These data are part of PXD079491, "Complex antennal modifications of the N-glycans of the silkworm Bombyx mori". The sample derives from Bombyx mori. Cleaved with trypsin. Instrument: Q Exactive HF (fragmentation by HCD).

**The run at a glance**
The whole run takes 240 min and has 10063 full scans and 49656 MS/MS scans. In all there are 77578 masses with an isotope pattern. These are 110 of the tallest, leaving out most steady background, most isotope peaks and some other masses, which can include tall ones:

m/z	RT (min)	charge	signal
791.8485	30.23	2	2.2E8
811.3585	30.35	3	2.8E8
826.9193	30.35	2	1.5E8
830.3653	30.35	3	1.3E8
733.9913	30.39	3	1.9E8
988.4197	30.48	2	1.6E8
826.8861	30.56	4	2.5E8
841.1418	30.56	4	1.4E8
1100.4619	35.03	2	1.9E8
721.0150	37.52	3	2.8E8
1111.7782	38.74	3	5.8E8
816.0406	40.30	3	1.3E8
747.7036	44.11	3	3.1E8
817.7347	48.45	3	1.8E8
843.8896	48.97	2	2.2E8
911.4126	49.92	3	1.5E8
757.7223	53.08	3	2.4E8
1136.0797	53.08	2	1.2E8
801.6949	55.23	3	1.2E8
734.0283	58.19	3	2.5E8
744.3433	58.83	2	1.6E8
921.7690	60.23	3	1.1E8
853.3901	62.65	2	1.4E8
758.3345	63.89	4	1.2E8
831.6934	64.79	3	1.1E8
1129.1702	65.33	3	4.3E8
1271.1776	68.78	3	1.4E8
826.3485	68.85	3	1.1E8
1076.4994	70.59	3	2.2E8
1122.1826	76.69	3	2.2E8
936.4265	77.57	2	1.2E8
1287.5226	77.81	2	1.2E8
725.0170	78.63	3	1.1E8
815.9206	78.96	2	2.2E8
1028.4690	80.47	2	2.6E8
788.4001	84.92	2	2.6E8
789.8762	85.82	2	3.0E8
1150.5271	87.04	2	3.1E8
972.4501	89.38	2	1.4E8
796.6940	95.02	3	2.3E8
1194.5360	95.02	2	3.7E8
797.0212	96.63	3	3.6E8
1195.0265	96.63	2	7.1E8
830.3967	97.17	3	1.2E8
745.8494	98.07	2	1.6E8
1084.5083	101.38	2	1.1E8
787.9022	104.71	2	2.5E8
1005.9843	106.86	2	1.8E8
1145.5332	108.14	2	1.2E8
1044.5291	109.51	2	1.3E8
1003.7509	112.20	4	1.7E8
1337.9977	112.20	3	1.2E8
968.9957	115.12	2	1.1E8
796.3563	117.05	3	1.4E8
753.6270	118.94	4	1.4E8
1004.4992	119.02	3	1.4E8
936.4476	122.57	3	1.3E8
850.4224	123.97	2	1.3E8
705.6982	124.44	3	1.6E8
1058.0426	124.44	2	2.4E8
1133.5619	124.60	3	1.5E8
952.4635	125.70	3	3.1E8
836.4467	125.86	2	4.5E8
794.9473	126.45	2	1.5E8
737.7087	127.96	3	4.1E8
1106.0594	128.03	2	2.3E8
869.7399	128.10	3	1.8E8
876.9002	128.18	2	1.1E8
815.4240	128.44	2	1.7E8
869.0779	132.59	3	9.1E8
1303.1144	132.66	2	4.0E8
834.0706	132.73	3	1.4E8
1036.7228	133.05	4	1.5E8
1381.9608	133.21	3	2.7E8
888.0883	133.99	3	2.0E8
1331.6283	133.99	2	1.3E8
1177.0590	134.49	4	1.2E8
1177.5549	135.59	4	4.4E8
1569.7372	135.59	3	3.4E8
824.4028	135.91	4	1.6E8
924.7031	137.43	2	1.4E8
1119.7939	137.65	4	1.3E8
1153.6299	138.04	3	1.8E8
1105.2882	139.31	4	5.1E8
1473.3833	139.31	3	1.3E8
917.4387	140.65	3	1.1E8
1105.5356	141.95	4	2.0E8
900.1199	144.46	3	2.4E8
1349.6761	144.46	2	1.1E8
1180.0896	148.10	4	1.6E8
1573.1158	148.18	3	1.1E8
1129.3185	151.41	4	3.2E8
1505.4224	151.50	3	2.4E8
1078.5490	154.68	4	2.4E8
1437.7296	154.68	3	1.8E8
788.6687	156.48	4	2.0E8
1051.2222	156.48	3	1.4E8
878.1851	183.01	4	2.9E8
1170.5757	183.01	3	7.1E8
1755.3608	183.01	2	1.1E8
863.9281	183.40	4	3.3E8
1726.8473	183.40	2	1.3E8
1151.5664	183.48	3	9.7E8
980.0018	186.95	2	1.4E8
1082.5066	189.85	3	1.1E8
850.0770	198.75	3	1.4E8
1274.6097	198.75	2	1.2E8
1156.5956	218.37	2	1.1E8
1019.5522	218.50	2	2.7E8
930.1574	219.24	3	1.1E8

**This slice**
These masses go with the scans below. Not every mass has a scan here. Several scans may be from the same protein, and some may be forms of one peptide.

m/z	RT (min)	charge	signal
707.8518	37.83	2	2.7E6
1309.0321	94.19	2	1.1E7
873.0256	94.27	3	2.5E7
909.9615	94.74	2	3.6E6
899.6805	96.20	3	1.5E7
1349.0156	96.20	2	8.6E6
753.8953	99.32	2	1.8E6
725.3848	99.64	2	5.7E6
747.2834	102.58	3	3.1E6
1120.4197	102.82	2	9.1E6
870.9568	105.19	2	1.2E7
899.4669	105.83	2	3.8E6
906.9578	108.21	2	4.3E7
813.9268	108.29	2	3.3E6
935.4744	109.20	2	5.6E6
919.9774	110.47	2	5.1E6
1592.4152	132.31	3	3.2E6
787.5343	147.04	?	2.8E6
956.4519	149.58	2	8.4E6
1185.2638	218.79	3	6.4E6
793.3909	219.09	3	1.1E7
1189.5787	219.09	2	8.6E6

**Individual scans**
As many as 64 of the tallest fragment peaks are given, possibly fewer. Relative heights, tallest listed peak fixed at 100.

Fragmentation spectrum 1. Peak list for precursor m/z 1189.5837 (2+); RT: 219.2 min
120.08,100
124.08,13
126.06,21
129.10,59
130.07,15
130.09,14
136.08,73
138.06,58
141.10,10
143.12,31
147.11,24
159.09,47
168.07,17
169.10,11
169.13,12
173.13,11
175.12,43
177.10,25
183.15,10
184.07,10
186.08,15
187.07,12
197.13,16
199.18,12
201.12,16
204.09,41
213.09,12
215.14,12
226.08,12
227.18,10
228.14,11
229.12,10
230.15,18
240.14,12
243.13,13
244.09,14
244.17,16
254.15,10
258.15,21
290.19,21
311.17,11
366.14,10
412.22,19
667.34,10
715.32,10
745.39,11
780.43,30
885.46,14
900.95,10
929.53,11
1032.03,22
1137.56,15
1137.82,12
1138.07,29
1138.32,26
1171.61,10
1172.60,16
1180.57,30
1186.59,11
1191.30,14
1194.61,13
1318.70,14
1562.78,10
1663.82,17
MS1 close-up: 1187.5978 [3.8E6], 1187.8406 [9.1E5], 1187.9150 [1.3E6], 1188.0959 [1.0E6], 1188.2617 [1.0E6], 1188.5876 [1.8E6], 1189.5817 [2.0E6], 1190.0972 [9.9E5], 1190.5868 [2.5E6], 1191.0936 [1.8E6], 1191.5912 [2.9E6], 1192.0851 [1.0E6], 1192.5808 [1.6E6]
Fragment matches: 175.12 [y1 +R], 745.39 [y6], 1318.70 [y11], 1562.78 [y13 +ED], 1663.82 [y14 +T], 900.95 [y15^2 +H], 187.07 [b2 +EG], 715.32 [b6], 1180.57 [parent-H2O^2], 120.08 [imm. F]
Assignment: EGMFLHTEDFLEAIAEQLER
Certainty: good

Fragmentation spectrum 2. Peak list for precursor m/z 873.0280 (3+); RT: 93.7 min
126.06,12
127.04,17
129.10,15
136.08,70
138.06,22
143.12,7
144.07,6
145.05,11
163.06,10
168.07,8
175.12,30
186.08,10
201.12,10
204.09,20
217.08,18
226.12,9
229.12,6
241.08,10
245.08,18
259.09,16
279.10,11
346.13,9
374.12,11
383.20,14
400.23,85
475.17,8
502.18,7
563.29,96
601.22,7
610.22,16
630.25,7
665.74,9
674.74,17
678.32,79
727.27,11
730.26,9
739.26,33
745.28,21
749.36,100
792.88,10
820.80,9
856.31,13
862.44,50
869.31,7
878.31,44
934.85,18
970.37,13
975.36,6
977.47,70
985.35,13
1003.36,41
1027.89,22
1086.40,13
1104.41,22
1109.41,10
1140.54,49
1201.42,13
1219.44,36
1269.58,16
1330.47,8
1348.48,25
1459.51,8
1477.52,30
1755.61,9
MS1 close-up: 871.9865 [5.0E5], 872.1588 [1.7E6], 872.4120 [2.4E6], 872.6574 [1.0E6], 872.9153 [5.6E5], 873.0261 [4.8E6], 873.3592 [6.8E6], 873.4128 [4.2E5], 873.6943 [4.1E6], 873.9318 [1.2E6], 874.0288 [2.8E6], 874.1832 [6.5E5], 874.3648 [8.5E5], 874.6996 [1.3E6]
Fragment matches: 175.12 [y1 +R], 400.23 [y3 +PQ], 563.29 [y4 +Y], 678.32 [y5 +D], 749.36 [y6 +A], 862.44 [y7 +L], 977.47 [y8 +D], 1140.54 [y9 +Y], 1269.58 [y10 +E], 630.25 [b6], 745.28 [b7 +D], 1003.36 [b9 +EE], 502.18 [b9^2], 1104.41 [b10 +T], 1219.44 [b11 +D], 610.22 [b11^2], 1348.48 [b12 +E], 674.74 [b12^2], 1477.52 [b13 +E], 739.26 [b13^2], 820.80 [b14^2 +Y], 1755.61 [b15 +D], 878.31 [b15^2], 934.85 [b16^2 +L], 970.37 [b17^2 +A], 1027.89 [b18^2 +D], 1109.41 [b19^2 +Y], 383.20 [y3-NH3], 727.27 [b7-H2O], 856.31 [b8-H2O], 985.35 [b9-H2O], 1086.40 [b10-H2O], 1201.42 [b11-H2O], 601.22 [b11-H2O^2], 1330.47 [b12-H2O], 665.74 [b12-H2O^2], 1459.51 [b13-H2O], 730.26 [b13-H2O^2], 869.31 [b15-H2O^2], 975.36 [a9], 201.12 [internal-DL-CO], 217.08 [internal-TD], 226.12 [internal-PQ], 229.12 [internal-DL], 241.08 [internal-EE-H2O], 245.08 [internal-DE], 259.09 [internal-EE], 279.10 [internal-YD], 346.13 [internal-ETD], 374.12 [internal-DEE], 475.17 [internal-DEET], 136.08 [imm. Y]
Assignment: EGDRGDDEETDEEYDLADYPQR
Certainty: firm

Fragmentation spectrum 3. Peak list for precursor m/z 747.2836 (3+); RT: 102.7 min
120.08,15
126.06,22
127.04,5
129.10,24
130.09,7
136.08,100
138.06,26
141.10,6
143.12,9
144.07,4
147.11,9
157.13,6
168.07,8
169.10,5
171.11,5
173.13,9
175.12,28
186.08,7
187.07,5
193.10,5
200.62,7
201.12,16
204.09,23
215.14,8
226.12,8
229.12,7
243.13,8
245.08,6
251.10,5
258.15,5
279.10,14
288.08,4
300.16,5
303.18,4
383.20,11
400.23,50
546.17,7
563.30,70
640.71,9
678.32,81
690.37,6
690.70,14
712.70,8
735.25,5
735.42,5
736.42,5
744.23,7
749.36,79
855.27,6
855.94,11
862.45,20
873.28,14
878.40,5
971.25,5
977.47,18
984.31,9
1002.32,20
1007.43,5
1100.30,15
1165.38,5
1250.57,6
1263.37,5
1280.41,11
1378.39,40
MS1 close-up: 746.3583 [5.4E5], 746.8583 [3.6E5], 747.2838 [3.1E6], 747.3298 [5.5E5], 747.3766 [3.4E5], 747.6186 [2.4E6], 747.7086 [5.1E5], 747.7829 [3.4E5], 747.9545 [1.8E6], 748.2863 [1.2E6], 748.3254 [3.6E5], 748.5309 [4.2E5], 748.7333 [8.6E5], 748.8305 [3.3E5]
Relative to scan 2, the neutral mass is about 377.23 Da lighter. Recurring here: that scan's y1, y3, y4, y5, y6, y7 and y8. Moved by the same mass: scan 2's b12 to 971.25 (b8 here), b13 to 1100.30 (b9 here), b15 to 1378.39 (b11 here).
Fragment matches: 175.12 [y1 +R], 303.18 [y2 +Q], 400.23 [y3 +P], 200.62 [y3^2], 563.30 [y4 +Y], 678.32 [y5 +D], 749.36 [y6 +A], 862.45 [y7 +L], 977.47 [y8 +D], 288.08 [b3 +GDD], 546.17 [b5 +EE], 971.25 [b8 +T[+79.9663]DE], 1100.30 [b9 +E], 1263.37 [b10 +Y], 1378.39 [b11 +D], 383.20 [y3-NH3], 744.23 [b7-H3PO4], 873.28 [b8-H3PO4], 1002.32 [b9-H3PO4], 1165.38 [b10-H3PO4], 1280.41 [b11-H3PO4], 187.07 [internal-AD], 201.12 [internal-DL-CO], 226.12 [internal-PQ], 229.12 [internal-DL], 245.08 [internal-DE], 251.10 [internal-YD-CO], 279.10 [internal-YD], 300.16 [internal-DLA], 136.08 [imm. Y]
Assignment: GDDEET[+79.9663]DEEYDLADYPQR
Certainty: firm

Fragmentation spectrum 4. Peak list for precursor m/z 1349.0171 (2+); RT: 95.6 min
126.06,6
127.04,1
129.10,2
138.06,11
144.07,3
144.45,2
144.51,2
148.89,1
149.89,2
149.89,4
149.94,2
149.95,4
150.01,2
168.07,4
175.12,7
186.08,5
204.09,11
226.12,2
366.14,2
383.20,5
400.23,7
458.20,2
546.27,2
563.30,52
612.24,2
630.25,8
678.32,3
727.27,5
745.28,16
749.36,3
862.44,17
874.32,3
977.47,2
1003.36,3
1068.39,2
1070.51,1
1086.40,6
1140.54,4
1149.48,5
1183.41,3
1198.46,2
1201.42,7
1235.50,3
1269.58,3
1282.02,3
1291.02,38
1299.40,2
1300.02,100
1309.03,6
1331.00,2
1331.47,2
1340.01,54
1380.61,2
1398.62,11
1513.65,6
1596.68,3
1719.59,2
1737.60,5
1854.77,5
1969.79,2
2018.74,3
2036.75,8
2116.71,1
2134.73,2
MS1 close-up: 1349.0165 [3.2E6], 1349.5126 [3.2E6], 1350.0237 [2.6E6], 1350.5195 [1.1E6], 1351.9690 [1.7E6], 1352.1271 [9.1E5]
Compared with scan 2, this peptide measures about 79.96 Da heavier. The peaks in common include that scan's y3, y4, y5, y6, y7, y8, y9 and y10. Shifted by that mass: that scan's b11 to 1299.40.
Fragment matches: 175.12 [y1 +R], 400.23 [y3 +PQ], 563.30 [y4 +Y], 678.32 [y5 +D], 749.36 [y6 +A], 862.44 [y7 +L], 977.47 [y8 +D], 1140.54 [y9 +Y], 1269.58 [y10 +E], 1398.62 [y11 +E], 1513.65 [y12 +D], 1198.46 [y19^2], 458.20 [b4], 630.25 [b6 +GD], 745.28 [b7 +D], 874.32 [b8 +E], 1003.36 [b9 +E], 1299.40 [b11 +T[+79.9663]D], 2134.73 [b18], 383.20 [y3-NH3], 546.27 [y4-NH3], 1380.61 [y11-H2O], 1596.68 [y13-H3PO4], 1854.77 [y15-H3PO4], 1969.79 [y16-H3PO4], 1149.48 [y19-H3PO4^2], 1235.50 [y21-H3PO4^2], 612.24 [b6-H2O], 727.27 [b7-H2O], 1086.40 [b10-H3PO4], 1201.42 [b11-H3PO4], 1737.60 [b15-H3PO4], 2036.75 [b18-H3PO4], 2116.71 [b18-H2O], 1300.02 [parent-H3PO4^2], 1340.01 [parent-H2O^2], 226.12 [internal-PQ]
Assignment: EGDRGDDEET[+79.9663]DEEYDLADYPQR
Certainty: firm

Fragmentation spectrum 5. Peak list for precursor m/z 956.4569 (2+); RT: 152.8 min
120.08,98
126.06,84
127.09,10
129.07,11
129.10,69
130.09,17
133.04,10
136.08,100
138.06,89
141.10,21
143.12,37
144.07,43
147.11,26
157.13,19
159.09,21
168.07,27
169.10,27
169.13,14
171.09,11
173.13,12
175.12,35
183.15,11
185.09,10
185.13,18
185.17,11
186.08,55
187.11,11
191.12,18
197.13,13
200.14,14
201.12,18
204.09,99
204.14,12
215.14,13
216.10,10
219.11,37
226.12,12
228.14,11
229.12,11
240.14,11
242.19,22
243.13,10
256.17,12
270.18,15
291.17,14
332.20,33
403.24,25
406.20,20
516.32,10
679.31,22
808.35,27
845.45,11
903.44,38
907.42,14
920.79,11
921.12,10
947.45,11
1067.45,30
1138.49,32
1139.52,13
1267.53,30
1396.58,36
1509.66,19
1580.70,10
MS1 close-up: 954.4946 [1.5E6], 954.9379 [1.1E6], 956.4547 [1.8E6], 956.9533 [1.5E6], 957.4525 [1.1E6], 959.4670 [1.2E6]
Fragment matches: 147.11 [y1 +K], 204.14 [y2 +G], 291.17 [y3 +S], 406.20 [y4 +D], 679.31 [y6 +C[+57.0215]I], 808.35 [y7 +E], 907.42 [y8 +V], 1067.45 [y9 +C[+57.0215]], 1138.49 [y10 +A], 1267.53 [y11 +E], 1396.58 [y12 +E], 1509.66 [y13 +L], 1580.70 [y14 +A], 219.11 [b2 +FA], 332.20 [b3 +L], 403.24 [b4 +A], 516.32 [b5 +L], 845.45 [b8 +EEA], 129.10 [y1-H2O], 130.09 [y1-NH3], 187.11 [y2-NH3], 191.12 [a2], 947.45 [parent-H2O^2], 256.17 [internal-ALA], 120.08 [imm. F], 133.04 [imm. C(cam)]
Assignment: FALALEEAC[+57.0215]VEC[+57.0215]IDSGK
Certainty: firm

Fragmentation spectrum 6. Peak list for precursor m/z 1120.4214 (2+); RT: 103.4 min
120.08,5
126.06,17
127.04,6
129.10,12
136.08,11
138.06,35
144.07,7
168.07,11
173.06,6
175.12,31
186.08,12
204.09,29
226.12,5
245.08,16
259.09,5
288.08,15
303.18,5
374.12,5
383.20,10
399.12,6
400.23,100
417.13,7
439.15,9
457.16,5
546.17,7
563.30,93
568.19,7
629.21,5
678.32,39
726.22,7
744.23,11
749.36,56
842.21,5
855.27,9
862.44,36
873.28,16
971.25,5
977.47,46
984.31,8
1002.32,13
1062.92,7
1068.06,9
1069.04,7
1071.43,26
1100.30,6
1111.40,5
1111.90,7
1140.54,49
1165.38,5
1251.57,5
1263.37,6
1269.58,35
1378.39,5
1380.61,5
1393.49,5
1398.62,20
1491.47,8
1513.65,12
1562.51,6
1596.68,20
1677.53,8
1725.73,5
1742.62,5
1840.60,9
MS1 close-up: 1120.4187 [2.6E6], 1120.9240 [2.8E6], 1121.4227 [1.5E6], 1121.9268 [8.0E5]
The same neutral mass as scan 3, at another charge. Recurring here: scan 3's y1, y2, y3, y4, y5, y6, y7 and y8.
Fragment matches: 175.12 [y1 +R], 303.18 [y2 +Q], 400.23 [y3 +P], 563.30 [y4 +Y], 678.32 [y5 +D], 749.36 [y6 +A], 862.44 [y7 +L], 977.47 [y8 +D], 1140.54 [y9 +Y], 1269.58 [y10 +E], 1398.62 [y11 +E], 1513.65 [y12 +D], 173.06 [b2 +GD], 288.08 [b3 +D], 417.13 [b4 +E], 546.17 [b5 +E], 842.21 [b7 +T[+79.9663]D], 971.25 [b8 +E], 1100.30 [b9 +E], 1263.37 [b10 +Y], 1378.39 [b11 +D], 1491.47 [b12 +L], 1562.51 [b13 +A], 1677.53 [b14 +D], 1840.60 [b15 +Y], 383.20 [y3-NH3], 1251.57 [y10-H2O], 1380.61 [y11-H2O], 1596.68 [y13-H3PO4], 1725.73 [y14-H3PO4], 399.12 [b4-H2O], 629.21 [b6-H3PO4], 744.23 [b7-H3PO4], 873.28 [b8-H3PO4], 1002.32 [b9-H3PO4], 1165.38 [b10-H3PO4], 1393.49 [b12-H3PO4], 1742.62 [b15-H3PO4], 1071.43 [parent-H3PO4^2], 1111.40 [parent-H2O^2], 1111.90 [parent-NH3^2], 226.12 [internal-PQ], 245.08 [internal-DE], 259.09 [internal-EE], 374.12 [internal-DEE], 136.08 [imm. Y]
Assignment: GDDEET[+79.9663]DEEYDLADYPQR
Certainty: firm

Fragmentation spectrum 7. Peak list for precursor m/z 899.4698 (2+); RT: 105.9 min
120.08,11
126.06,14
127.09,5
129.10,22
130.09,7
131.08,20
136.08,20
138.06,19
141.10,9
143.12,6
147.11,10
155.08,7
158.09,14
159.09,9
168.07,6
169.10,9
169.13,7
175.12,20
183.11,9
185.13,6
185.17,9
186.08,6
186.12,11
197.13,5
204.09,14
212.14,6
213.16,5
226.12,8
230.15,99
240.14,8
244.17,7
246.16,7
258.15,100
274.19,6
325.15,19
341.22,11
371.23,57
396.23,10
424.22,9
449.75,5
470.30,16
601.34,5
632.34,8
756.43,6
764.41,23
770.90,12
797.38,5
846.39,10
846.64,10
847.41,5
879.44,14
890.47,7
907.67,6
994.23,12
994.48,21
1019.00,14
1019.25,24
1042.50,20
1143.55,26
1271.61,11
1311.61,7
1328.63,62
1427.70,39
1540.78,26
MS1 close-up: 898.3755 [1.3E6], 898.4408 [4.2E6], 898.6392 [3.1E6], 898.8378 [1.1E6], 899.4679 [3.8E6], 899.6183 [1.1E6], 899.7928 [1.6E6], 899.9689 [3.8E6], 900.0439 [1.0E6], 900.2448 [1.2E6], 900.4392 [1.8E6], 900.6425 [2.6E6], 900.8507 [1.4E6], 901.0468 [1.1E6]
Fragment matches: 175.12 [y1 +R], 274.19 [y2 +V], 601.34 [y5 +NNV], 764.41 [y6 +Y], 879.44 [y7 +D], 1042.50 [y8 +Y], 1143.55 [y9 +T], 1271.61 [y10 +Q], 1328.63 [y11 +G], 1427.70 [y12 +V], 1540.78 [y13 +I], 770.90 [y13^2], 258.15 [b2 +[+57.0215]-TV], 371.23 [b3 +I], 470.30 [b4 +V], 756.43 [b7 +GQT], 158.09 [y1-NH3], 240.14 [b2-H2O], 131.08 [a1], 230.15 [a2], 890.47 [parent-H2O^2], 185.17 [internal-VI-CO], 213.16 [internal-VI], 136.08 [imm. Y]
Assignment: [+57.0215]-TVIVGQTYDYNNVVR
Certainty: fair

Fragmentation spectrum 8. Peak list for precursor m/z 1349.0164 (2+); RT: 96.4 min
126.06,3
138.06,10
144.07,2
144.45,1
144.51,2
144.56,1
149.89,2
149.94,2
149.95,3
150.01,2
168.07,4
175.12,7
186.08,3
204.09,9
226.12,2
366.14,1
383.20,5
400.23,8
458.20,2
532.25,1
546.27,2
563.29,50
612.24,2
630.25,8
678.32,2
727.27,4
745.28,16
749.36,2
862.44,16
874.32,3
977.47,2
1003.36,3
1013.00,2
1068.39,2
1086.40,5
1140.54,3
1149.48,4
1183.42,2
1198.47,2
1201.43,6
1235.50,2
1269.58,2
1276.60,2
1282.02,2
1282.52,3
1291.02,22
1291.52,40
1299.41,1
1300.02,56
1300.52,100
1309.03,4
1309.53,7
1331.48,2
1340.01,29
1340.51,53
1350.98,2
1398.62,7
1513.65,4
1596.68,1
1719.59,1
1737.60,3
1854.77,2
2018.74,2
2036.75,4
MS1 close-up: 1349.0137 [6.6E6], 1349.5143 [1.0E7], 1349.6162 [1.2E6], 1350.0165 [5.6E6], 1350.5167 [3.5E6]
Same precursor as scan 4. The peaks in common include scan 4's y6, y7, y8, y9, y10, y11, y12 and y19^2.
Fragment matches: 175.12 [y1 +R], 400.23 [y3 +PQ], 563.29 [y4 +Y], 678.32 [y5 +D], 749.36 [y6 +A], 862.44 [y7 +L], 977.47 [y8 +D], 1140.54 [y9 +Y], 1269.58 [y10 +E], 1398.62 [y11 +E], 1513.65 [y12 +D], 1198.47 [y19^2], 458.20 [b4], 630.25 [b6 +GD], 745.28 [b7 +D], 874.32 [b8 +E], 1003.36 [b9 +E], 1299.41 [b11 +T[+79.9663]D], 383.20 [y3-NH3], 546.27 [y4-NH3], 1596.68 [y13-H3PO4], 1854.77 [y15-H3PO4], 1149.48 [y19-H3PO4^2], 1235.50 [y21-H3PO4^2], 612.24 [b6-H2O], 727.27 [b7-H2O], 1086.40 [b10-H3PO4], 1201.43 [b11-H3PO4], 1737.60 [b15-H3PO4], 2036.75 [b18-H3PO4], 1300.02 [parent-H3PO4^2], 1340.01 [parent-H2O^2], 1340.51 [parent-NH3^2], 226.12 [internal-PQ], 1300.52 [parent-H3PO4^2+i]
Assignment: EGDRGDDEET[+79.9663]DEEYDLADYPQR
Certainty: firm

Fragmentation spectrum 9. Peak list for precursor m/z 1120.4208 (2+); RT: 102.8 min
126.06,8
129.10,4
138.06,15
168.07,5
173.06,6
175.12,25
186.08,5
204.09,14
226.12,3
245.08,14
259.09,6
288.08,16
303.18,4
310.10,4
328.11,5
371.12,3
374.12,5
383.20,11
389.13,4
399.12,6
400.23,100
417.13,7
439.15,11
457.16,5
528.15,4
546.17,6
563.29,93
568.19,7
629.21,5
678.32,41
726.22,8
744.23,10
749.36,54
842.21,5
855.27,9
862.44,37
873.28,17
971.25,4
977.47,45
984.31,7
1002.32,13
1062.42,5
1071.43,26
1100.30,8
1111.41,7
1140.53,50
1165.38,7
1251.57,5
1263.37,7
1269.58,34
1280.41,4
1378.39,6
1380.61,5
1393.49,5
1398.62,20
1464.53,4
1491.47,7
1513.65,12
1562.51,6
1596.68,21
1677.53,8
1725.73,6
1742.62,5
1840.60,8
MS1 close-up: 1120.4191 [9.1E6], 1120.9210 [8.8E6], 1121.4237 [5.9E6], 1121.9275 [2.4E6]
The same precursor as scan 6. Recurring here: that scan's y5, y6, y7, y8, y9, y10, y11 and y12.
Fragment matches: 175.12 [y1 +R], 303.18 [y2 +Q], 400.23 [y3 +P], 563.29 [y4 +Y], 678.32 [y5 +D], 749.36 [y6 +A], 862.44 [y7 +L], 977.47 [y8 +D], 1140.53 [y9 +Y], 1269.58 [y10 +E], 1398.62 [y11 +E], 1513.65 [y12 +D], 173.06 [b2 +GD], 288.08 [b3 +D], 417.13 [b4 +E], 546.17 [b5 +E], 842.21 [b7 +T[+79.9663]D], 971.25 [b8 +E], 1100.30 [b9 +E], 1263.37 [b10 +Y], 1378.39 [b11 +D], 1491.47 [b12 +L], 1562.51 [b13 +A], 1677.53 [b14 +D], 1840.60 [b15 +Y], 383.20 [y3-NH3], 1251.57 [y10-H2O], 1380.61 [y11-H2O], 1596.68 [y13-H3PO4], 1725.73 [y14-H3PO4], 399.12 [b4-H2O], 528.15 [b5-H2O], 629.21 [b6-H3PO4], 744.23 [b7-H3PO4], 873.28 [b8-H3PO4], 1002.32 [b9-H3PO4], 1165.38 [b10-H3PO4], 1280.41 [b11-H3PO4], 1393.49 [b12-H3PO4], 1464.53 [b13-H3PO4], 1742.62 [b15-H3PO4], 389.13 [a4], 1071.43 [parent-H3PO4^2], 1111.41 [parent-H2O^2], 226.12 [internal-PQ], 245.08 [internal-DE], 259.09 [internal-EE], 374.12 [internal-DEE]
Assignment: GDDEET[+79.9663]DEEYDLADYPQR
Certainty: firm

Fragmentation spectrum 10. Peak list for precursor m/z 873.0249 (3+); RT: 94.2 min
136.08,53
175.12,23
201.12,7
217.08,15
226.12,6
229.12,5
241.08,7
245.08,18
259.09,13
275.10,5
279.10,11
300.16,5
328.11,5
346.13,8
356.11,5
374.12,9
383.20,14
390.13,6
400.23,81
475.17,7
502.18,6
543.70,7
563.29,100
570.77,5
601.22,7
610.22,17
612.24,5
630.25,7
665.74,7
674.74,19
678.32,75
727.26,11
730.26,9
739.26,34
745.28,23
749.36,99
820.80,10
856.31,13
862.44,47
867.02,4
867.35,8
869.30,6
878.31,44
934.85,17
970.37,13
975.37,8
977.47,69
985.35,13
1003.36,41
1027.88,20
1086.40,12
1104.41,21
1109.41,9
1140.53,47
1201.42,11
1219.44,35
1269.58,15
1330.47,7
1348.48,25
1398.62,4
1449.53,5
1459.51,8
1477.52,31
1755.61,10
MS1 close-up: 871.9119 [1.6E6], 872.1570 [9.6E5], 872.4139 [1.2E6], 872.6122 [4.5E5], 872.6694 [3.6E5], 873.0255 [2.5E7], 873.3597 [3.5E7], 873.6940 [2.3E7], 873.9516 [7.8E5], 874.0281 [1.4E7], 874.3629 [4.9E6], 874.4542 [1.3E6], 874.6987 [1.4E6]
The same precursor as scan 2. Recurring here: that scan's y3, y4, y5, y6, y7, y8, y9 and y10.
Fragment matches: 175.12 [y1 +R], 400.23 [y3 +PQ], 563.29 [y4 +Y], 678.32 [y5 +D], 749.36 [y6 +A], 862.44 [y7 +L], 977.47 [y8 +D], 1140.53 [y9 +Y], 570.77 [y9^2], 1269.58 [y10 +E], 1398.62 [y11 +E], 630.25 [b6], 745.28 [b7 +D], 1003.36 [b9 +EE], 502.18 [b9^2], 1104.41 [b10 +T], 1219.44 [b11 +D], 610.22 [b11^2], 1348.48 [b12 +E], 674.74 [b12^2], 1477.52 [b13 +E], 739.26 [b13^2], 820.80 [b14^2 +Y], 1755.61 [b15 +D], 878.31 [b15^2], 934.85 [b16^2 +L], 970.37 [b17^2 +A], 1027.88 [b18^2 +D], 1109.41 [b19^2 +Y], 383.20 [y3-NH3], 612.24 [b6-H2O], 727.26 [b7-H2O], 856.31 [b8-H2O], 985.35 [b9-H2O], 1086.40 [b10-H2O], 543.70 [b10-H2O^2], 1201.42 [b11-H2O], 601.22 [b11-H2O^2], 1330.47 [b12-H2O], 665.74 [b12-H2O^2], 1459.51 [b13-H2O], 730.26 [b13-H2O^2], 869.30 [b15-H2O^2], 975.37 [a9], 1449.53 [a13], 867.02 [parent-H2O^3], 867.35 [parent-NH3^3], 201.12 [internal-DL-CO], 217.08 [internal-TD], 226.12 [internal-PQ], 229.12 [internal-DL], 241.08 [internal-EE-H2O], 245.08 [internal-DE], 259.09 [internal-EE], 279.10 [internal-YD], 300.16 [internal-DLA], 328.11 [internal-ETD-H2O], 346.13 [internal-ETD], 356.11 [internal-DEE-H2O], 374.12 [internal-DEE], 475.17 [internal-DEET], 136.08 [imm. Y]
Assignment: EGDRGDDEETDEEYDLADYPQR
Certainty: firm

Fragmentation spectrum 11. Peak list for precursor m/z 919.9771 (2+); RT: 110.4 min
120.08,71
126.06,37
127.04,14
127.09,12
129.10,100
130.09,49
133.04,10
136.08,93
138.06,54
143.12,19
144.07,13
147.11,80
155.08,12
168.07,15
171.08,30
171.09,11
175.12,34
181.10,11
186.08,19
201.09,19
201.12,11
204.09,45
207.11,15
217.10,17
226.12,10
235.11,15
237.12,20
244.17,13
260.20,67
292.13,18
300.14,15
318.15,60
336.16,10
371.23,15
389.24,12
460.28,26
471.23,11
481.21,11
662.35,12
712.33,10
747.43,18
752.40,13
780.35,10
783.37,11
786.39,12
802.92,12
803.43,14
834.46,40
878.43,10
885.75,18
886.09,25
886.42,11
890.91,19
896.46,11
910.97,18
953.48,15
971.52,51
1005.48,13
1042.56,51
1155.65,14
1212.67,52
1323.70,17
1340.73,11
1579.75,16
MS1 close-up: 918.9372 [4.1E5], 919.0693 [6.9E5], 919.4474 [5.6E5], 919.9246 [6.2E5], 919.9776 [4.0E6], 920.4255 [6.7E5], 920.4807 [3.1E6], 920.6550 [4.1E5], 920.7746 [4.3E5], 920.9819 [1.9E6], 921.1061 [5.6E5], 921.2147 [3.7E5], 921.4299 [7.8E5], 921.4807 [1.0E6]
Fragment matches: 147.11 [y1 +K], 260.20 [y2 +L], 389.24 [y3 +E], 460.28 [y4 +A], 747.43 [y7 +SSI], 834.46 [y8 +S], 971.52 [y9 +H], 1042.56 [y10 +A], 1155.65 [y11 +L], 1212.67 [y12 +G], 1340.73 [y13 +Q], 752.40 [y14^2 +Y], 802.92 [y15^2 +T], 235.11 [b2 +FS], 336.16 [b3 +T], 1005.48 [b9], 1579.75 [b15], 129.10 [y1-H2O], 130.09 [y1-NH3], 371.23 [y3-H2O], 1323.70 [y13-NH3], 662.35 [y13-NH3^2], 217.10 [b2-H2O], 318.15 [b3-H2O], 481.21 [b4-H2O], 207.11 [a2], 910.97 [parent-H2O^2], 201.09 [internal-AE], 201.12 [internal-SI], 292.13 [internal-YQ], 120.08 [imm. F], 136.08 [imm. Y], 803.43 [y15^2+i]
Assignment: FSTYQGLAHSSSIAELK
Certainty: firm

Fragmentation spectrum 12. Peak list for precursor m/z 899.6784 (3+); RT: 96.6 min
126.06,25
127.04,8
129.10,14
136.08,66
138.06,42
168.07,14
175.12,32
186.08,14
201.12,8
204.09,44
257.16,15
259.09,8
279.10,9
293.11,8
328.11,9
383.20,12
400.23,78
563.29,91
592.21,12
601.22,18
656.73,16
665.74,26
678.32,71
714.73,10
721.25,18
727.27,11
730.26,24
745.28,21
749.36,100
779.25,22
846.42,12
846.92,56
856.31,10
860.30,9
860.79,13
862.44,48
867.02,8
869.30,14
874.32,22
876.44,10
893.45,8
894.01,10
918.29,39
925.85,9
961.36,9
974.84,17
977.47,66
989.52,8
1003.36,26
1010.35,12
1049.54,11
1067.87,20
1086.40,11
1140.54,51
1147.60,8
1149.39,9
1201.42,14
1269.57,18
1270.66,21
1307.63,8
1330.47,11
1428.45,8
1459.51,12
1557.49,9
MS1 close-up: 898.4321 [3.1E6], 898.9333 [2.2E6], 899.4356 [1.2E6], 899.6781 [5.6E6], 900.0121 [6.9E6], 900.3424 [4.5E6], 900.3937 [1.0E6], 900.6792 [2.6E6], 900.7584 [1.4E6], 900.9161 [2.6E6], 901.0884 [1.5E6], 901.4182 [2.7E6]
Same neutral mass as scan 8, at another charge and at about the same time. Recurring here: scan 8's y3, y4, y5, y6, y7, y8, y9 and y10.
Fragment matches: 175.12 [y1 +R], 400.23 [y3 +PQ], 563.29 [y4 +Y], 678.32 [y5 +D], 749.36 [y6 +A], 862.44 [y7 +L], 977.47 [y8 +D], 1140.54 [y9 +Y], 1269.57 [y10 +E], 745.28 [b7], 874.32 [b8 +E], 1003.36 [b9 +E], 1428.45 [b12 +T[+79.9663]DE], 714.73 [b12^2], 1557.49 [b13 +E], 779.25 [b13^2], 918.29 [b15^2 +YD], 974.84 [b16^2 +L], 1010.35 [b17^2 +A], 1067.87 [b18^2 +D], 1149.39 [b19^2 +Y], 383.20 [y3-NH3], 727.27 [b7-H2O], 856.31 [b8-H2O], 1086.40 [b10-H3PO4], 1201.42 [b11-H3PO4], 601.22 [b11-H3PO4^2], 1330.47 [b12-H3PO4], 665.74 [b12-H3PO4^2], 1459.51 [b13-H3PO4], 730.26 [b13-H3PO4^2], 869.30 [b15-H3PO4^2], 925.85 [b16-H3PO4^2], 867.02 [parent-H3PO4^3], 894.01 [parent-NH3^3], 259.09 [internal-EE], 279.10 [internal-YD], 293.11 [internal-EY], 136.08 [imm. Y]
Assignment: EGDRGDDEET[+79.9663]DEEYDLADYPQR
Certainty: firm

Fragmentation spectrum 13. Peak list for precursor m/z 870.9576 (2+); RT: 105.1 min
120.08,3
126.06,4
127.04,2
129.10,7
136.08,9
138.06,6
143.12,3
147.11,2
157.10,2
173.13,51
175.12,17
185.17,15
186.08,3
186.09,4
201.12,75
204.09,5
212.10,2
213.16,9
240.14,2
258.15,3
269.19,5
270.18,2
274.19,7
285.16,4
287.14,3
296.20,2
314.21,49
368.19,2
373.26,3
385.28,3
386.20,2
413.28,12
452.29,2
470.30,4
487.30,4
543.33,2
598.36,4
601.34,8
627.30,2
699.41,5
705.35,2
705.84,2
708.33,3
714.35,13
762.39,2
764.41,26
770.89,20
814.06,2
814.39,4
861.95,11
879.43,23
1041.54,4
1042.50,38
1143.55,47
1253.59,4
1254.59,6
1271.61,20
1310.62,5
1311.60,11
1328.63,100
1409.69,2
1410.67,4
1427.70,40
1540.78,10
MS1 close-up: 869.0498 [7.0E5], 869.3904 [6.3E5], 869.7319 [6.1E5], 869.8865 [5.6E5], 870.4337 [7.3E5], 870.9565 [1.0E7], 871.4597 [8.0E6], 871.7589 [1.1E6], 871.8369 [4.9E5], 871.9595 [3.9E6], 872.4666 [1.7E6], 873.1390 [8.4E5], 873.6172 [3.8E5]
Fragment matches: 175.12 [y1 +R], 274.19 [y2 +V], 373.26 [y3 +V], 487.30 [y4 +N], 601.34 [y5 +N], 764.41 [y6 +Y], 879.43 [y7 +D], 1042.50 [y8 +Y], 1143.55 [y9 +T], 1271.61 [y10 +Q], 1328.63 [y11 +G], 1427.70 [y12 +V], 714.35 [y12^2], 1540.78 [y13 +I], 770.89 [y13^2], 201.12 [b2 +TV], 314.21 [b3 +I], 413.28 [b4 +V], 470.30 [b5 +G], 598.36 [b6 +Q], 699.41 [b7 +T], 1253.59 [y10-H2O], 627.30 [y10-H2O^2], 1310.62 [y11-H2O], 1311.60 [y11-NH3], 1409.69 [y12-H2O], 1410.67 [y12-NH3], 705.35 [y12-H2O^2], 705.84 [y12-NH3^2], 762.39 [y13-NH3^2], 296.20 [b3-H2O], 452.29 [b5-H2O], 173.13 [a2], 385.28 [a4], 861.95 [parent-H2O^2], 129.10 [internal-VG-CO], 157.10 [internal-VG], 185.17 [internal-VI-CO], 186.09 [internal-GQ], 213.16 [internal-VI], 270.18 [internal-IVG], 285.16 [internal-VGQ], 287.14 [internal-GQT], 386.20 [internal-VGQT], 136.08 [imm. Y]
Assignment: TVIVGQTYDYNNVVR
Certainty: firm

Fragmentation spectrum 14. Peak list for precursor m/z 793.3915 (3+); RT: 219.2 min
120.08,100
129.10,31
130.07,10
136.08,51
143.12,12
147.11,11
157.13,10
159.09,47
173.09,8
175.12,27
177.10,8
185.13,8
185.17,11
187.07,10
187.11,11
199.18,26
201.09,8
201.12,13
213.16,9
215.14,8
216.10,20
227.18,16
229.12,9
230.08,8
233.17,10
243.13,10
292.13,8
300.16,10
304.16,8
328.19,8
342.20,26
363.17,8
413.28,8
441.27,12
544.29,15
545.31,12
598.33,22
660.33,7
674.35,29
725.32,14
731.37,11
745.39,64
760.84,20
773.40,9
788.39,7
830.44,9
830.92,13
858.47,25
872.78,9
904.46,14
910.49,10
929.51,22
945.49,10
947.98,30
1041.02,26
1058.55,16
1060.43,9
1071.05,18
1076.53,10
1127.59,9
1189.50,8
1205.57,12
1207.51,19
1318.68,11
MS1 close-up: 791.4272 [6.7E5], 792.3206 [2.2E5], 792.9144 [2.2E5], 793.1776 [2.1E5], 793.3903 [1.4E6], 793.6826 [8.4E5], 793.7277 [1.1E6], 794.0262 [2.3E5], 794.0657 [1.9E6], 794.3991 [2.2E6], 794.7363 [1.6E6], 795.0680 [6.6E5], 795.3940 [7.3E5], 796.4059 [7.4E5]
The same neutral mass as scan 1, at another charge and at about the same time. Shared peaks include scan 1's b2, y1 and y6.
Fragment matches: 175.12 [y1 +R], 304.16 [y2 +E], 545.31 [y4 +QL], 674.35 [y5 +E], 745.39 [y6 +A], 858.47 [y7 +I], 929.51 [y8 +A], 1058.55 [y9 +E], 187.07 [b2 +EG], 1207.51 [b10], 725.32 [b12^2 +LE], 760.84 [b13^2 +A], 1189.50 [b10-H2O], 120.08 [imm. F]
Assignment: EGMFLHTEDFLEAIAEQLER
Certainty: firm

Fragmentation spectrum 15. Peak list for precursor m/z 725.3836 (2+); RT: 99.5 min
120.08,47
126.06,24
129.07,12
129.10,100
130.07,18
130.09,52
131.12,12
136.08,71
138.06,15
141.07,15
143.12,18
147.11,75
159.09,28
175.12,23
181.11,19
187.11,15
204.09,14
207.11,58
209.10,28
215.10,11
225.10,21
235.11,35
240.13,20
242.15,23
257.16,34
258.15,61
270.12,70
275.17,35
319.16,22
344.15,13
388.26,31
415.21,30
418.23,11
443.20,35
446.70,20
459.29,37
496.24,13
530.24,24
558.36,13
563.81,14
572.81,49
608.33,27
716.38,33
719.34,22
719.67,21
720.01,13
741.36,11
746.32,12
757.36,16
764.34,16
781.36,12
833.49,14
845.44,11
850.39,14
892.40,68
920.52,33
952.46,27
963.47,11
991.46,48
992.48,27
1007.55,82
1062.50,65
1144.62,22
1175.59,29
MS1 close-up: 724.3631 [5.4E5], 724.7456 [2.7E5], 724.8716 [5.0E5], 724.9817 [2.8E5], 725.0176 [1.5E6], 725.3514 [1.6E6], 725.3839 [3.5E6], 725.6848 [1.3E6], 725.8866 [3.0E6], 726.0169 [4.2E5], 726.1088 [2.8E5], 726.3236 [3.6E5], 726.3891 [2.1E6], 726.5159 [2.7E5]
Fragment matches: 147.11 [y1 +K], 275.17 [y2 +Q], 388.26 [y3 +L], 459.29 [y4 +A], 558.36 [y5 +V], 833.49 [y7 +FQ], 920.52 [y8 +S], 1007.55 [y9 +S], 1144.62 [y10 +H], 572.81 [y10^2], 608.33 [y11^2 +A], 235.11 [b2 +SF], 443.20 [b4 +AH], 530.24 [b5 +S], 764.34 [b7 +SF], 892.40 [b8 +Q], 446.70 [b8^2], 991.46 [b9 +V], 496.24 [b9^2], 1062.50 [b10 +A], 1175.59 [b11 +L], 129.10 [y1-H2O], 130.09 [y1-NH3], 257.16 [y2-H2O], 258.15 [y2-NH3], 563.81 [y10-H2O^2], 746.32 [b7-H2O], 207.11 [a2], 415.21 [a4], 963.47 [a9], 716.38 [parent-H2O^2], 181.11 [internal-AH-CO], 209.10 [internal-AH], 225.10 [internal-HS], 242.15 [internal-LQ], 120.08 [imm. F]
Assignment: SFAHSSFQVALQK
Certainty: firm

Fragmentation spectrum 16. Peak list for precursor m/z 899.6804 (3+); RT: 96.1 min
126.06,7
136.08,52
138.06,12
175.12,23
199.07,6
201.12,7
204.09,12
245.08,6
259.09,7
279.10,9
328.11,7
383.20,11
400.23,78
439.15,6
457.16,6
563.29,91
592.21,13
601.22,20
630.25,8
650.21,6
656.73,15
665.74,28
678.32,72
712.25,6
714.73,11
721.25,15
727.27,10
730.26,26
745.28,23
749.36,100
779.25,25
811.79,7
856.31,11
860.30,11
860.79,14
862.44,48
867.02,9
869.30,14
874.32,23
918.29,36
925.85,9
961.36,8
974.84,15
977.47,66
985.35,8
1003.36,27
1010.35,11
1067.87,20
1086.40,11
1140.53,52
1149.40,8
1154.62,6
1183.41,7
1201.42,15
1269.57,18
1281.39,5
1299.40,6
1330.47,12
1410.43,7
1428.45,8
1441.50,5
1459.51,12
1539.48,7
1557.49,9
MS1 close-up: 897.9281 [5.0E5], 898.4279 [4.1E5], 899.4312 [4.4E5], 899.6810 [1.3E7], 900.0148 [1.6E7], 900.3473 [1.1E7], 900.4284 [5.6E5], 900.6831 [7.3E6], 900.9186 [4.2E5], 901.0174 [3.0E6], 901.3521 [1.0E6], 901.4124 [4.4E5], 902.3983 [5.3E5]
The same neutral mass as scan 4, in a different charge state and at about the same time. Recurring here: that scan's y3, y4, y5, y6, y7, y8, y9 and y10.
Fragment matches: 175.12 [y1 +R], 400.23 [y3 +PQ], 563.29 [y4 +Y], 678.32 [y5 +D], 749.36 [y6 +A], 862.44 [y7 +L], 977.47 [y8 +D], 1140.53 [y9 +Y], 1269.57 [y10 +E], 630.25 [b6], 745.28 [b7 +D], 874.32 [b8 +E], 1003.36 [b9 +E], 1299.40 [b11 +T[+79.9663]D], 650.21 [b11^2], 1428.45 [b12 +E], 714.73 [b12^2], 1557.49 [b13 +E], 779.25 [b13^2], 918.29 [b15^2 +YD], 974.84 [b16^2 +L], 1010.35 [b17^2 +A], 1067.87 [b18^2 +D], 1149.40 [b19^2 +Y], 383.20 [y3-NH3], 727.27 [b7-H2O], 856.31 [b8-H2O], 985.35 [b9-H2O], 1086.40 [b10-H3PO4], 1201.42 [b11-H3PO4], 1281.39 [b11-H2O], 601.22 [b11-H3PO4^2], 1330.47 [b12-H3PO4], 1410.43 [b12-H2O], 665.74 [b12-H3PO4^2], 1459.51 [b13-H3PO4], 1539.48 [b13-H2O], 730.26 [b13-H3PO4^2], 811.79 [b14-H3PO4^2], 869.30 [b15-H3PO4^2], 925.85 [b16-H3PO4^2], 961.36 [b17-H3PO4^2], 867.02 [parent-H3PO4^3], 245.08 [internal-DE], 259.09 [internal-EE], 279.10 [internal-YD], 136.08 [imm. Y]
Assignment: EGDRGDDEET[+79.9663]DEEYDLADYPQR
Certainty: firm

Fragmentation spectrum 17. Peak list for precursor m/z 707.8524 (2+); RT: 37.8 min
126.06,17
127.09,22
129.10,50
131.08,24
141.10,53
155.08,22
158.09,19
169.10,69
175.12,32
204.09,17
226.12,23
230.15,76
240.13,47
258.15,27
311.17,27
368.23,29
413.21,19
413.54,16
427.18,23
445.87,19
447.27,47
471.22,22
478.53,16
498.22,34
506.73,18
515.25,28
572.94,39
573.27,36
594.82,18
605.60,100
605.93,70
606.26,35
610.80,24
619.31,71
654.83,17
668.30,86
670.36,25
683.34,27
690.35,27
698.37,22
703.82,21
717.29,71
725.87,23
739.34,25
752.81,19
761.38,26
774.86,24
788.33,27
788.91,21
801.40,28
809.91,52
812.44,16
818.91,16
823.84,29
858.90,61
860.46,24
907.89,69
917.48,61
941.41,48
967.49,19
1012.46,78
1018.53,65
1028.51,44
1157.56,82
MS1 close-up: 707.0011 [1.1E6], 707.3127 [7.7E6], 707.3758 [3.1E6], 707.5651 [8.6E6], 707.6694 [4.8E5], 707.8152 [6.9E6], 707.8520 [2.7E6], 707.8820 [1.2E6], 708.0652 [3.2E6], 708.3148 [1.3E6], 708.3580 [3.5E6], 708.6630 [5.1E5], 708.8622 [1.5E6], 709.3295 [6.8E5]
Fragment matches: 175.12 [y1 +R], 670.36 [y6], 812.44 [y8 +AA], 1028.51 [y10 +SE], 1157.56 [y11 +E], 258.15 [b2 +[+57.0215]-TV], 158.09 [y1-NH3], 240.13 [b2-H2O], 131.08 [a1], 230.15 [a2]
Assignment: [+57.0215]-TVESEAAHGTVTR
Certainty: speculative

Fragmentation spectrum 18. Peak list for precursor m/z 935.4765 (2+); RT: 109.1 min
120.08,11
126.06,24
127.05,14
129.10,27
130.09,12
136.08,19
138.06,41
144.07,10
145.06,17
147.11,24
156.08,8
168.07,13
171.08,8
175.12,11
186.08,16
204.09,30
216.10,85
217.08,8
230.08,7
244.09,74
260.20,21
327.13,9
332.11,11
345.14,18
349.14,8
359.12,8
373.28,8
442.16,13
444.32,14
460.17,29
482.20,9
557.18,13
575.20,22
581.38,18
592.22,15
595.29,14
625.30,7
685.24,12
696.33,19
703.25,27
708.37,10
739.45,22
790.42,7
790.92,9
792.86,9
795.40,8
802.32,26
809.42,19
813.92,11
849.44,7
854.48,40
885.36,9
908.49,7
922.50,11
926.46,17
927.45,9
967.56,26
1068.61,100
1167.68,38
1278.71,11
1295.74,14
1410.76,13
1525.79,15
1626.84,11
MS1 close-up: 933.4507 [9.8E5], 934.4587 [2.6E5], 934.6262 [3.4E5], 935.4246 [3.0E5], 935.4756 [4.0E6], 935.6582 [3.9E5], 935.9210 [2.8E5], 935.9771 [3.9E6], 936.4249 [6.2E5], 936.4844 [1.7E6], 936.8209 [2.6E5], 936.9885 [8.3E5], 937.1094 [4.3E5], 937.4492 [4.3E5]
Fragment matches: 147.11 [y1 +K], 260.20 [y2 +L], 373.28 [y3 +I], 444.32 [y4 +A], 581.38 [y5 +H], 739.45 [y7 +SA], 854.48 [y8 +D], 967.56 [y9 +I], 1068.61 [y10 +T], 1167.68 [y11 +V], 1295.74 [y12 +Q], 1410.76 [y13 +D], 1525.79 [y14 +D], 1626.84 [y15 +T], 813.92 [y15^2], 849.44 [y16^2 +A], 244.09 [b2 +[+57.0215]-DA], 345.14 [b3 +T], 460.17 [b4 +D], 575.20 [b5 +D], 703.25 [b6 +Q], 802.32 [b7 +V], 129.10 [y1-H2O], 130.09 [y1-NH3], 1278.71 [y12-NH3], 327.13 [b3-H2O], 442.16 [b4-H2O], 557.18 [b5-H2O], 685.24 [b6-H2O], 885.36 [b8-H2O], 145.06 [a1], 216.10 [a2], 926.46 [parent-H2O^2], 217.08 [internal-TD], 332.11 [internal-TDD], 359.12 [internal-DDQ]
Assignment: [+57.0215]-DATDDQVTIDSAHAILK
Certainty: good

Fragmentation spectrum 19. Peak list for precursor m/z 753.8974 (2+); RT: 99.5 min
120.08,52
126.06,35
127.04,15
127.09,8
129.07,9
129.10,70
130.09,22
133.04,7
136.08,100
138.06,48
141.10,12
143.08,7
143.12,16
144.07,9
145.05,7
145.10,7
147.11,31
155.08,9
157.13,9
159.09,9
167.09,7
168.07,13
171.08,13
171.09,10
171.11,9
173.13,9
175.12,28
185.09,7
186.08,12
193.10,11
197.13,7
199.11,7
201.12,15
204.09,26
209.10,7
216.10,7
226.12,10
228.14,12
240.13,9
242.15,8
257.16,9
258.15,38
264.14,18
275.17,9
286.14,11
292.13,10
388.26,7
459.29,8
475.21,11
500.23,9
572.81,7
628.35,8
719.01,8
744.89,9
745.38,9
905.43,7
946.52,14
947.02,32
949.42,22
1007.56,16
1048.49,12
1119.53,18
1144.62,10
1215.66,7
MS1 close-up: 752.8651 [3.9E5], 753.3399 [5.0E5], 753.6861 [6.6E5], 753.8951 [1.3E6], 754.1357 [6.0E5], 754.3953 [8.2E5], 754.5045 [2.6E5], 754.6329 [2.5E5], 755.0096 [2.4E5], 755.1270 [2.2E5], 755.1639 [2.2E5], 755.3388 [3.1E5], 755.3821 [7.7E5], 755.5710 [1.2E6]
Against scan 15, the neutral mass is about 57.03 Da heavier. Recurring here: scan 15's y1, y2, y3, y4, y9, y10 and y10^2. Moved by the same mass, divided by the ion's charge: scan 15's b2 to 292.13, b4 to 500.23, b8 to 949.42, b8^2 to 475.21, b9 to 1048.49.
Fragment matches: 147.11 [y1 +K], 275.17 [y2 +Q], 388.26 [y3 +L], 459.29 [y4 +A], 1007.56 [y9], 1144.62 [y10 +H], 572.81 [y10^2], 1215.66 [y11 +A], 292.13 [b2 +[+57.0215]-SF], 500.23 [b4 +AH], 949.42 [b8], 475.21 [b8^2], 1048.49 [b9 +V], 1119.53 [b10 +A], 129.10 [y1-H2O], 130.09 [y1-NH3], 257.16 [y2-H2O], 258.15 [y2-NH3], 264.14 [a2], 744.89 [parent-H2O^2], 745.38 [parent-NH3^2], 120.08 [imm. F]
Assignment: [+57.0215]-SFAHSSFQVALQK
Certainty: tentative

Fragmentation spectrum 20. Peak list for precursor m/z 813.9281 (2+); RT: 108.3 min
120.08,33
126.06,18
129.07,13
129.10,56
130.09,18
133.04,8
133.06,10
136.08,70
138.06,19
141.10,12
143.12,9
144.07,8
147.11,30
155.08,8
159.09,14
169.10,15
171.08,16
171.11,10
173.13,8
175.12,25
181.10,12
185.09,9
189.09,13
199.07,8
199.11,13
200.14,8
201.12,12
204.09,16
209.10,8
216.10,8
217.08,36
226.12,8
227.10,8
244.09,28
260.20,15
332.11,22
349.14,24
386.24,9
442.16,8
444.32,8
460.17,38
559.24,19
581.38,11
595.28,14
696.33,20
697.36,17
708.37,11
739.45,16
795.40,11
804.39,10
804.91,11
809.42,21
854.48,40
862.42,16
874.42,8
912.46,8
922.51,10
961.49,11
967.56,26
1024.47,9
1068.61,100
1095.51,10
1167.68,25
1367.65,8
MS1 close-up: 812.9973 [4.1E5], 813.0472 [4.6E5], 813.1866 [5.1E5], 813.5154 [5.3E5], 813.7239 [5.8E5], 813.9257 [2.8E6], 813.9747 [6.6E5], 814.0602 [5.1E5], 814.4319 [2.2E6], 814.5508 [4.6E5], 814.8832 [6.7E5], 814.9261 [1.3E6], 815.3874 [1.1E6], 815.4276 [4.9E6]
Against scan 18, the neutral mass is about 243.10 Da lighter. The peaks in common include that scan's y2, y4, y5, y7, y8, y9, y10 and y11. Moved by the same mass: scan 18's b6 to 460.17 (b4 here), b7 to 559.24 (b5 here).
Fragment matches: 147.11 [y1 +K], 260.20 [y2 +L], 444.32 [y4 +AI], 581.38 [y5 +H], 739.45 [y7 +SA], 854.48 [y8 +D], 967.56 [y9 +I], 1068.61 [y10 +T], 1167.68 [y11 +V], 217.08 [b2 +TD], 332.11 [b3 +D], 460.17 [b4 +Q], 559.24 [b5 +V], 1367.65 [b13], 129.10 [y1-H2O], 130.09 [y1-NH3], 199.07 [b2-H2O], 442.16 [b4-H2O], 189.09 [a2], 173.13 [internal-VT-CO], 201.12 [internal-VT], 209.10 [internal-AH], 216.10 [internal-DQ-CO], 244.09 [internal-DQ]
Assignment: TDDQVTIDSAHAILK
Certainty: firm

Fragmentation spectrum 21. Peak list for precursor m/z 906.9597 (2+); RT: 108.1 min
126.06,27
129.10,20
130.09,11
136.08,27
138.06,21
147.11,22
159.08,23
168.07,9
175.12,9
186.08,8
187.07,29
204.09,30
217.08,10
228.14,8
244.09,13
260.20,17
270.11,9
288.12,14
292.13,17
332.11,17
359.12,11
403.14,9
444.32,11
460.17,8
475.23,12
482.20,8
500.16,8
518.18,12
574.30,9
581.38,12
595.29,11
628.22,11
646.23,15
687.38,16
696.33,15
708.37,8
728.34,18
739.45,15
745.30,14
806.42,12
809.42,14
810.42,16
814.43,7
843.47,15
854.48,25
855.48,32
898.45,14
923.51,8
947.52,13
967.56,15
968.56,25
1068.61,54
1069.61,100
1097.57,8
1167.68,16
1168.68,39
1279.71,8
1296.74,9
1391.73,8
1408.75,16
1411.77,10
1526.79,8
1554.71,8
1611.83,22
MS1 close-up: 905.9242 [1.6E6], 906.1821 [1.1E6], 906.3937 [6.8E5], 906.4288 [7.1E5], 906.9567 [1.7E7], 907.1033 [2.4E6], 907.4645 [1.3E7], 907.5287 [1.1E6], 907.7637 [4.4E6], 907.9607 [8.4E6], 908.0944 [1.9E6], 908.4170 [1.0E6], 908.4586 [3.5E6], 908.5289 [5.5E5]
Relative to scan 18, the neutral mass is about 57.03 Da lighter. Recurring here: that scan's y2, y4, y5, y7, y8, y9, y10 and y11. Moved by the same mass: scan 18's b4 to 403.14, b5 to 518.18, b6 to 646.23, b7 to 745.30.
Fragment matches: 147.11 [y1 +K], 260.20 [y2 +L], 444.32 [y4 +AI], 581.38 [y5 +H], 739.45 [y7 +SA], 854.48 [y8 +D], 967.56 [y9 +I], 1068.61 [y10 +T], 1167.68 [y11 +V], 187.07 [b2 +DA], 288.12 [b3 +T], 403.14 [b4 +D], 518.18 [b5 +D], 646.23 [b6 +Q], 745.30 [b7 +V], 129.10 [y1-H2O], 130.09 [y1-NH3], 270.11 [b3-H2O], 500.16 [b5-H2O], 628.22 [b6-H2O], 159.08 [a2], 332.11 [internal-TDD], 359.12 [internal-DDQ], 460.17 [internal-TDDQ]
Assignment: DATDDQVTIDSAHAILK
Certainty: firm

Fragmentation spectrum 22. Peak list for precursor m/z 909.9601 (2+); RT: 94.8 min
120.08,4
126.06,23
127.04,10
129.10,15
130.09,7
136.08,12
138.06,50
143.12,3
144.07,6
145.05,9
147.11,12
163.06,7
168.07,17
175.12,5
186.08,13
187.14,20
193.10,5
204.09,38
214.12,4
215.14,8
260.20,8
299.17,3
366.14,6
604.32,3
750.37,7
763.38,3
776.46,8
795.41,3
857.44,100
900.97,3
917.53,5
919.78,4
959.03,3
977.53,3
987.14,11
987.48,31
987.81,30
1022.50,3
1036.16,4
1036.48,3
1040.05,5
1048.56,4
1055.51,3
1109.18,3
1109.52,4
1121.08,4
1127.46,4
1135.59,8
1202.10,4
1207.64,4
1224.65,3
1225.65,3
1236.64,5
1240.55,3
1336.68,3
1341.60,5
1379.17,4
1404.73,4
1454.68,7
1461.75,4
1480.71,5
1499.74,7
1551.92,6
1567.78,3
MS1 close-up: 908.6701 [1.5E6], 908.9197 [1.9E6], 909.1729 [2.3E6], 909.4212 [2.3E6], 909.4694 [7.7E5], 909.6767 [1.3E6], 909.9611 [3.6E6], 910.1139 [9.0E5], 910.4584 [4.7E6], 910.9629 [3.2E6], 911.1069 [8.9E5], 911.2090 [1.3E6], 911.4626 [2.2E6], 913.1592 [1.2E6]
Fragment matches: none made
Assignment: unidentified

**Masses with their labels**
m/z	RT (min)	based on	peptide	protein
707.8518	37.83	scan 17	[+57.0215]-TVESEAAHGTVTR (only a guess)	Isocitrate dehydrogenase [NADP] (Q1HQ47), if the peptide is right
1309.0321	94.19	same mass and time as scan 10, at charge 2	EGDRGDDEETDEEYDLADYPQR	Vasa intronic protein (H9JB09)
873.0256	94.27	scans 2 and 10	EGDRGDDEETDEEYDLADYPQR	Vasa intronic protein (H9JB09)
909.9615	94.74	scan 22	no label	-
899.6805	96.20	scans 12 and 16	EGDRGDDEET[+79.9663]DEEYDLADYPQR	Vasa intronic protein (H9JB09)
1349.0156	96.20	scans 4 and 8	EGDRGDDEET[+79.9663]DEEYDLADYPQR	Vasa intronic protein (H9JB09)
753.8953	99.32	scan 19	[+57.0215]-SFAHSSFQVALQK (uncertain)	Isocitrate dehydrogenase [NADP] (Q1HQ47), if the peptide is right
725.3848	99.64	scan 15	SFAHSSFQVALQK	Isocitrate dehydrogenase [NADP] (Q1HQ47)
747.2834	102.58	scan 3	GDDEET[+79.9663]DEEYDLADYPQR	Vasa intronic protein (H9JB09)
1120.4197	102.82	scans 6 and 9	GDDEET[+79.9663]DEEYDLADYPQR	Vasa intronic protein (H9JB09)
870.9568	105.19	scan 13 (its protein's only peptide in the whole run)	TVIVGQTYDYNNVVR	Uncharacterized protein (A0A8R1WF36) (rests on one peptide)
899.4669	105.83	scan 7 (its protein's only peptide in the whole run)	[+57.0215]-TVIVGQTYDYNNVVR (uncertain)	Uncharacterized protein (A0A8R1WF36), if the peptide is right (rests on one peptide)
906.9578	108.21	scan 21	DATDDQVTIDSAHAILK	Isocitrate dehydrogenase [NADP] (Q1HQ47)
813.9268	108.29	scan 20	TDDQVTIDSAHAILK	Isocitrate dehydrogenase [NADP] (Q1HQ47)
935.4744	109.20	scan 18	[+57.0215]-DATDDQVTIDSAHAILK	Isocitrate dehydrogenase [NADP] (Q1HQ47)
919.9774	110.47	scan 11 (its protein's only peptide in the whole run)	FSTYQGLAHSSSIAELK	palmitoyl-protein hydrolase (Q2F5Q1) (rests on one peptide)
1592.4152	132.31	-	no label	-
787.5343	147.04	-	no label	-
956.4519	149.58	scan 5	FALALEEAC[+57.0215]VEC[+57.0215]IDSGK	Isocitrate dehydrogenase [NADP] (Q1HQ47)
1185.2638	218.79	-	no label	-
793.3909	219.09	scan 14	EGMFLHTEDFLEAIAEQLER	Isocitrate dehydrogenase [NADP] (Q1HQ47)
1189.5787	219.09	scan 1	EGMFLHTEDFLEAIAEQLER	Isocitrate dehydrogenase [NADP] (Q1HQ47)

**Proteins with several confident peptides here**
- Scans 1, 5, 14, 15, 18, 20 and 21: 5 peptides of Isocitrate dehydrogenase [NADP] (100101164, Q1HQ47). These scans cover residues 75-91, 214-226, 378-394 and 411-430 of its 435 residues. Scans 17 and 19 may belong here too.
- Scans 2, 3, 4, 6, 8, 9, 10, 12 and 16: 2 peptides of Vasa intronic protein (101741313, H9JB09). These scans cover residues 297-318 of its 389 residues.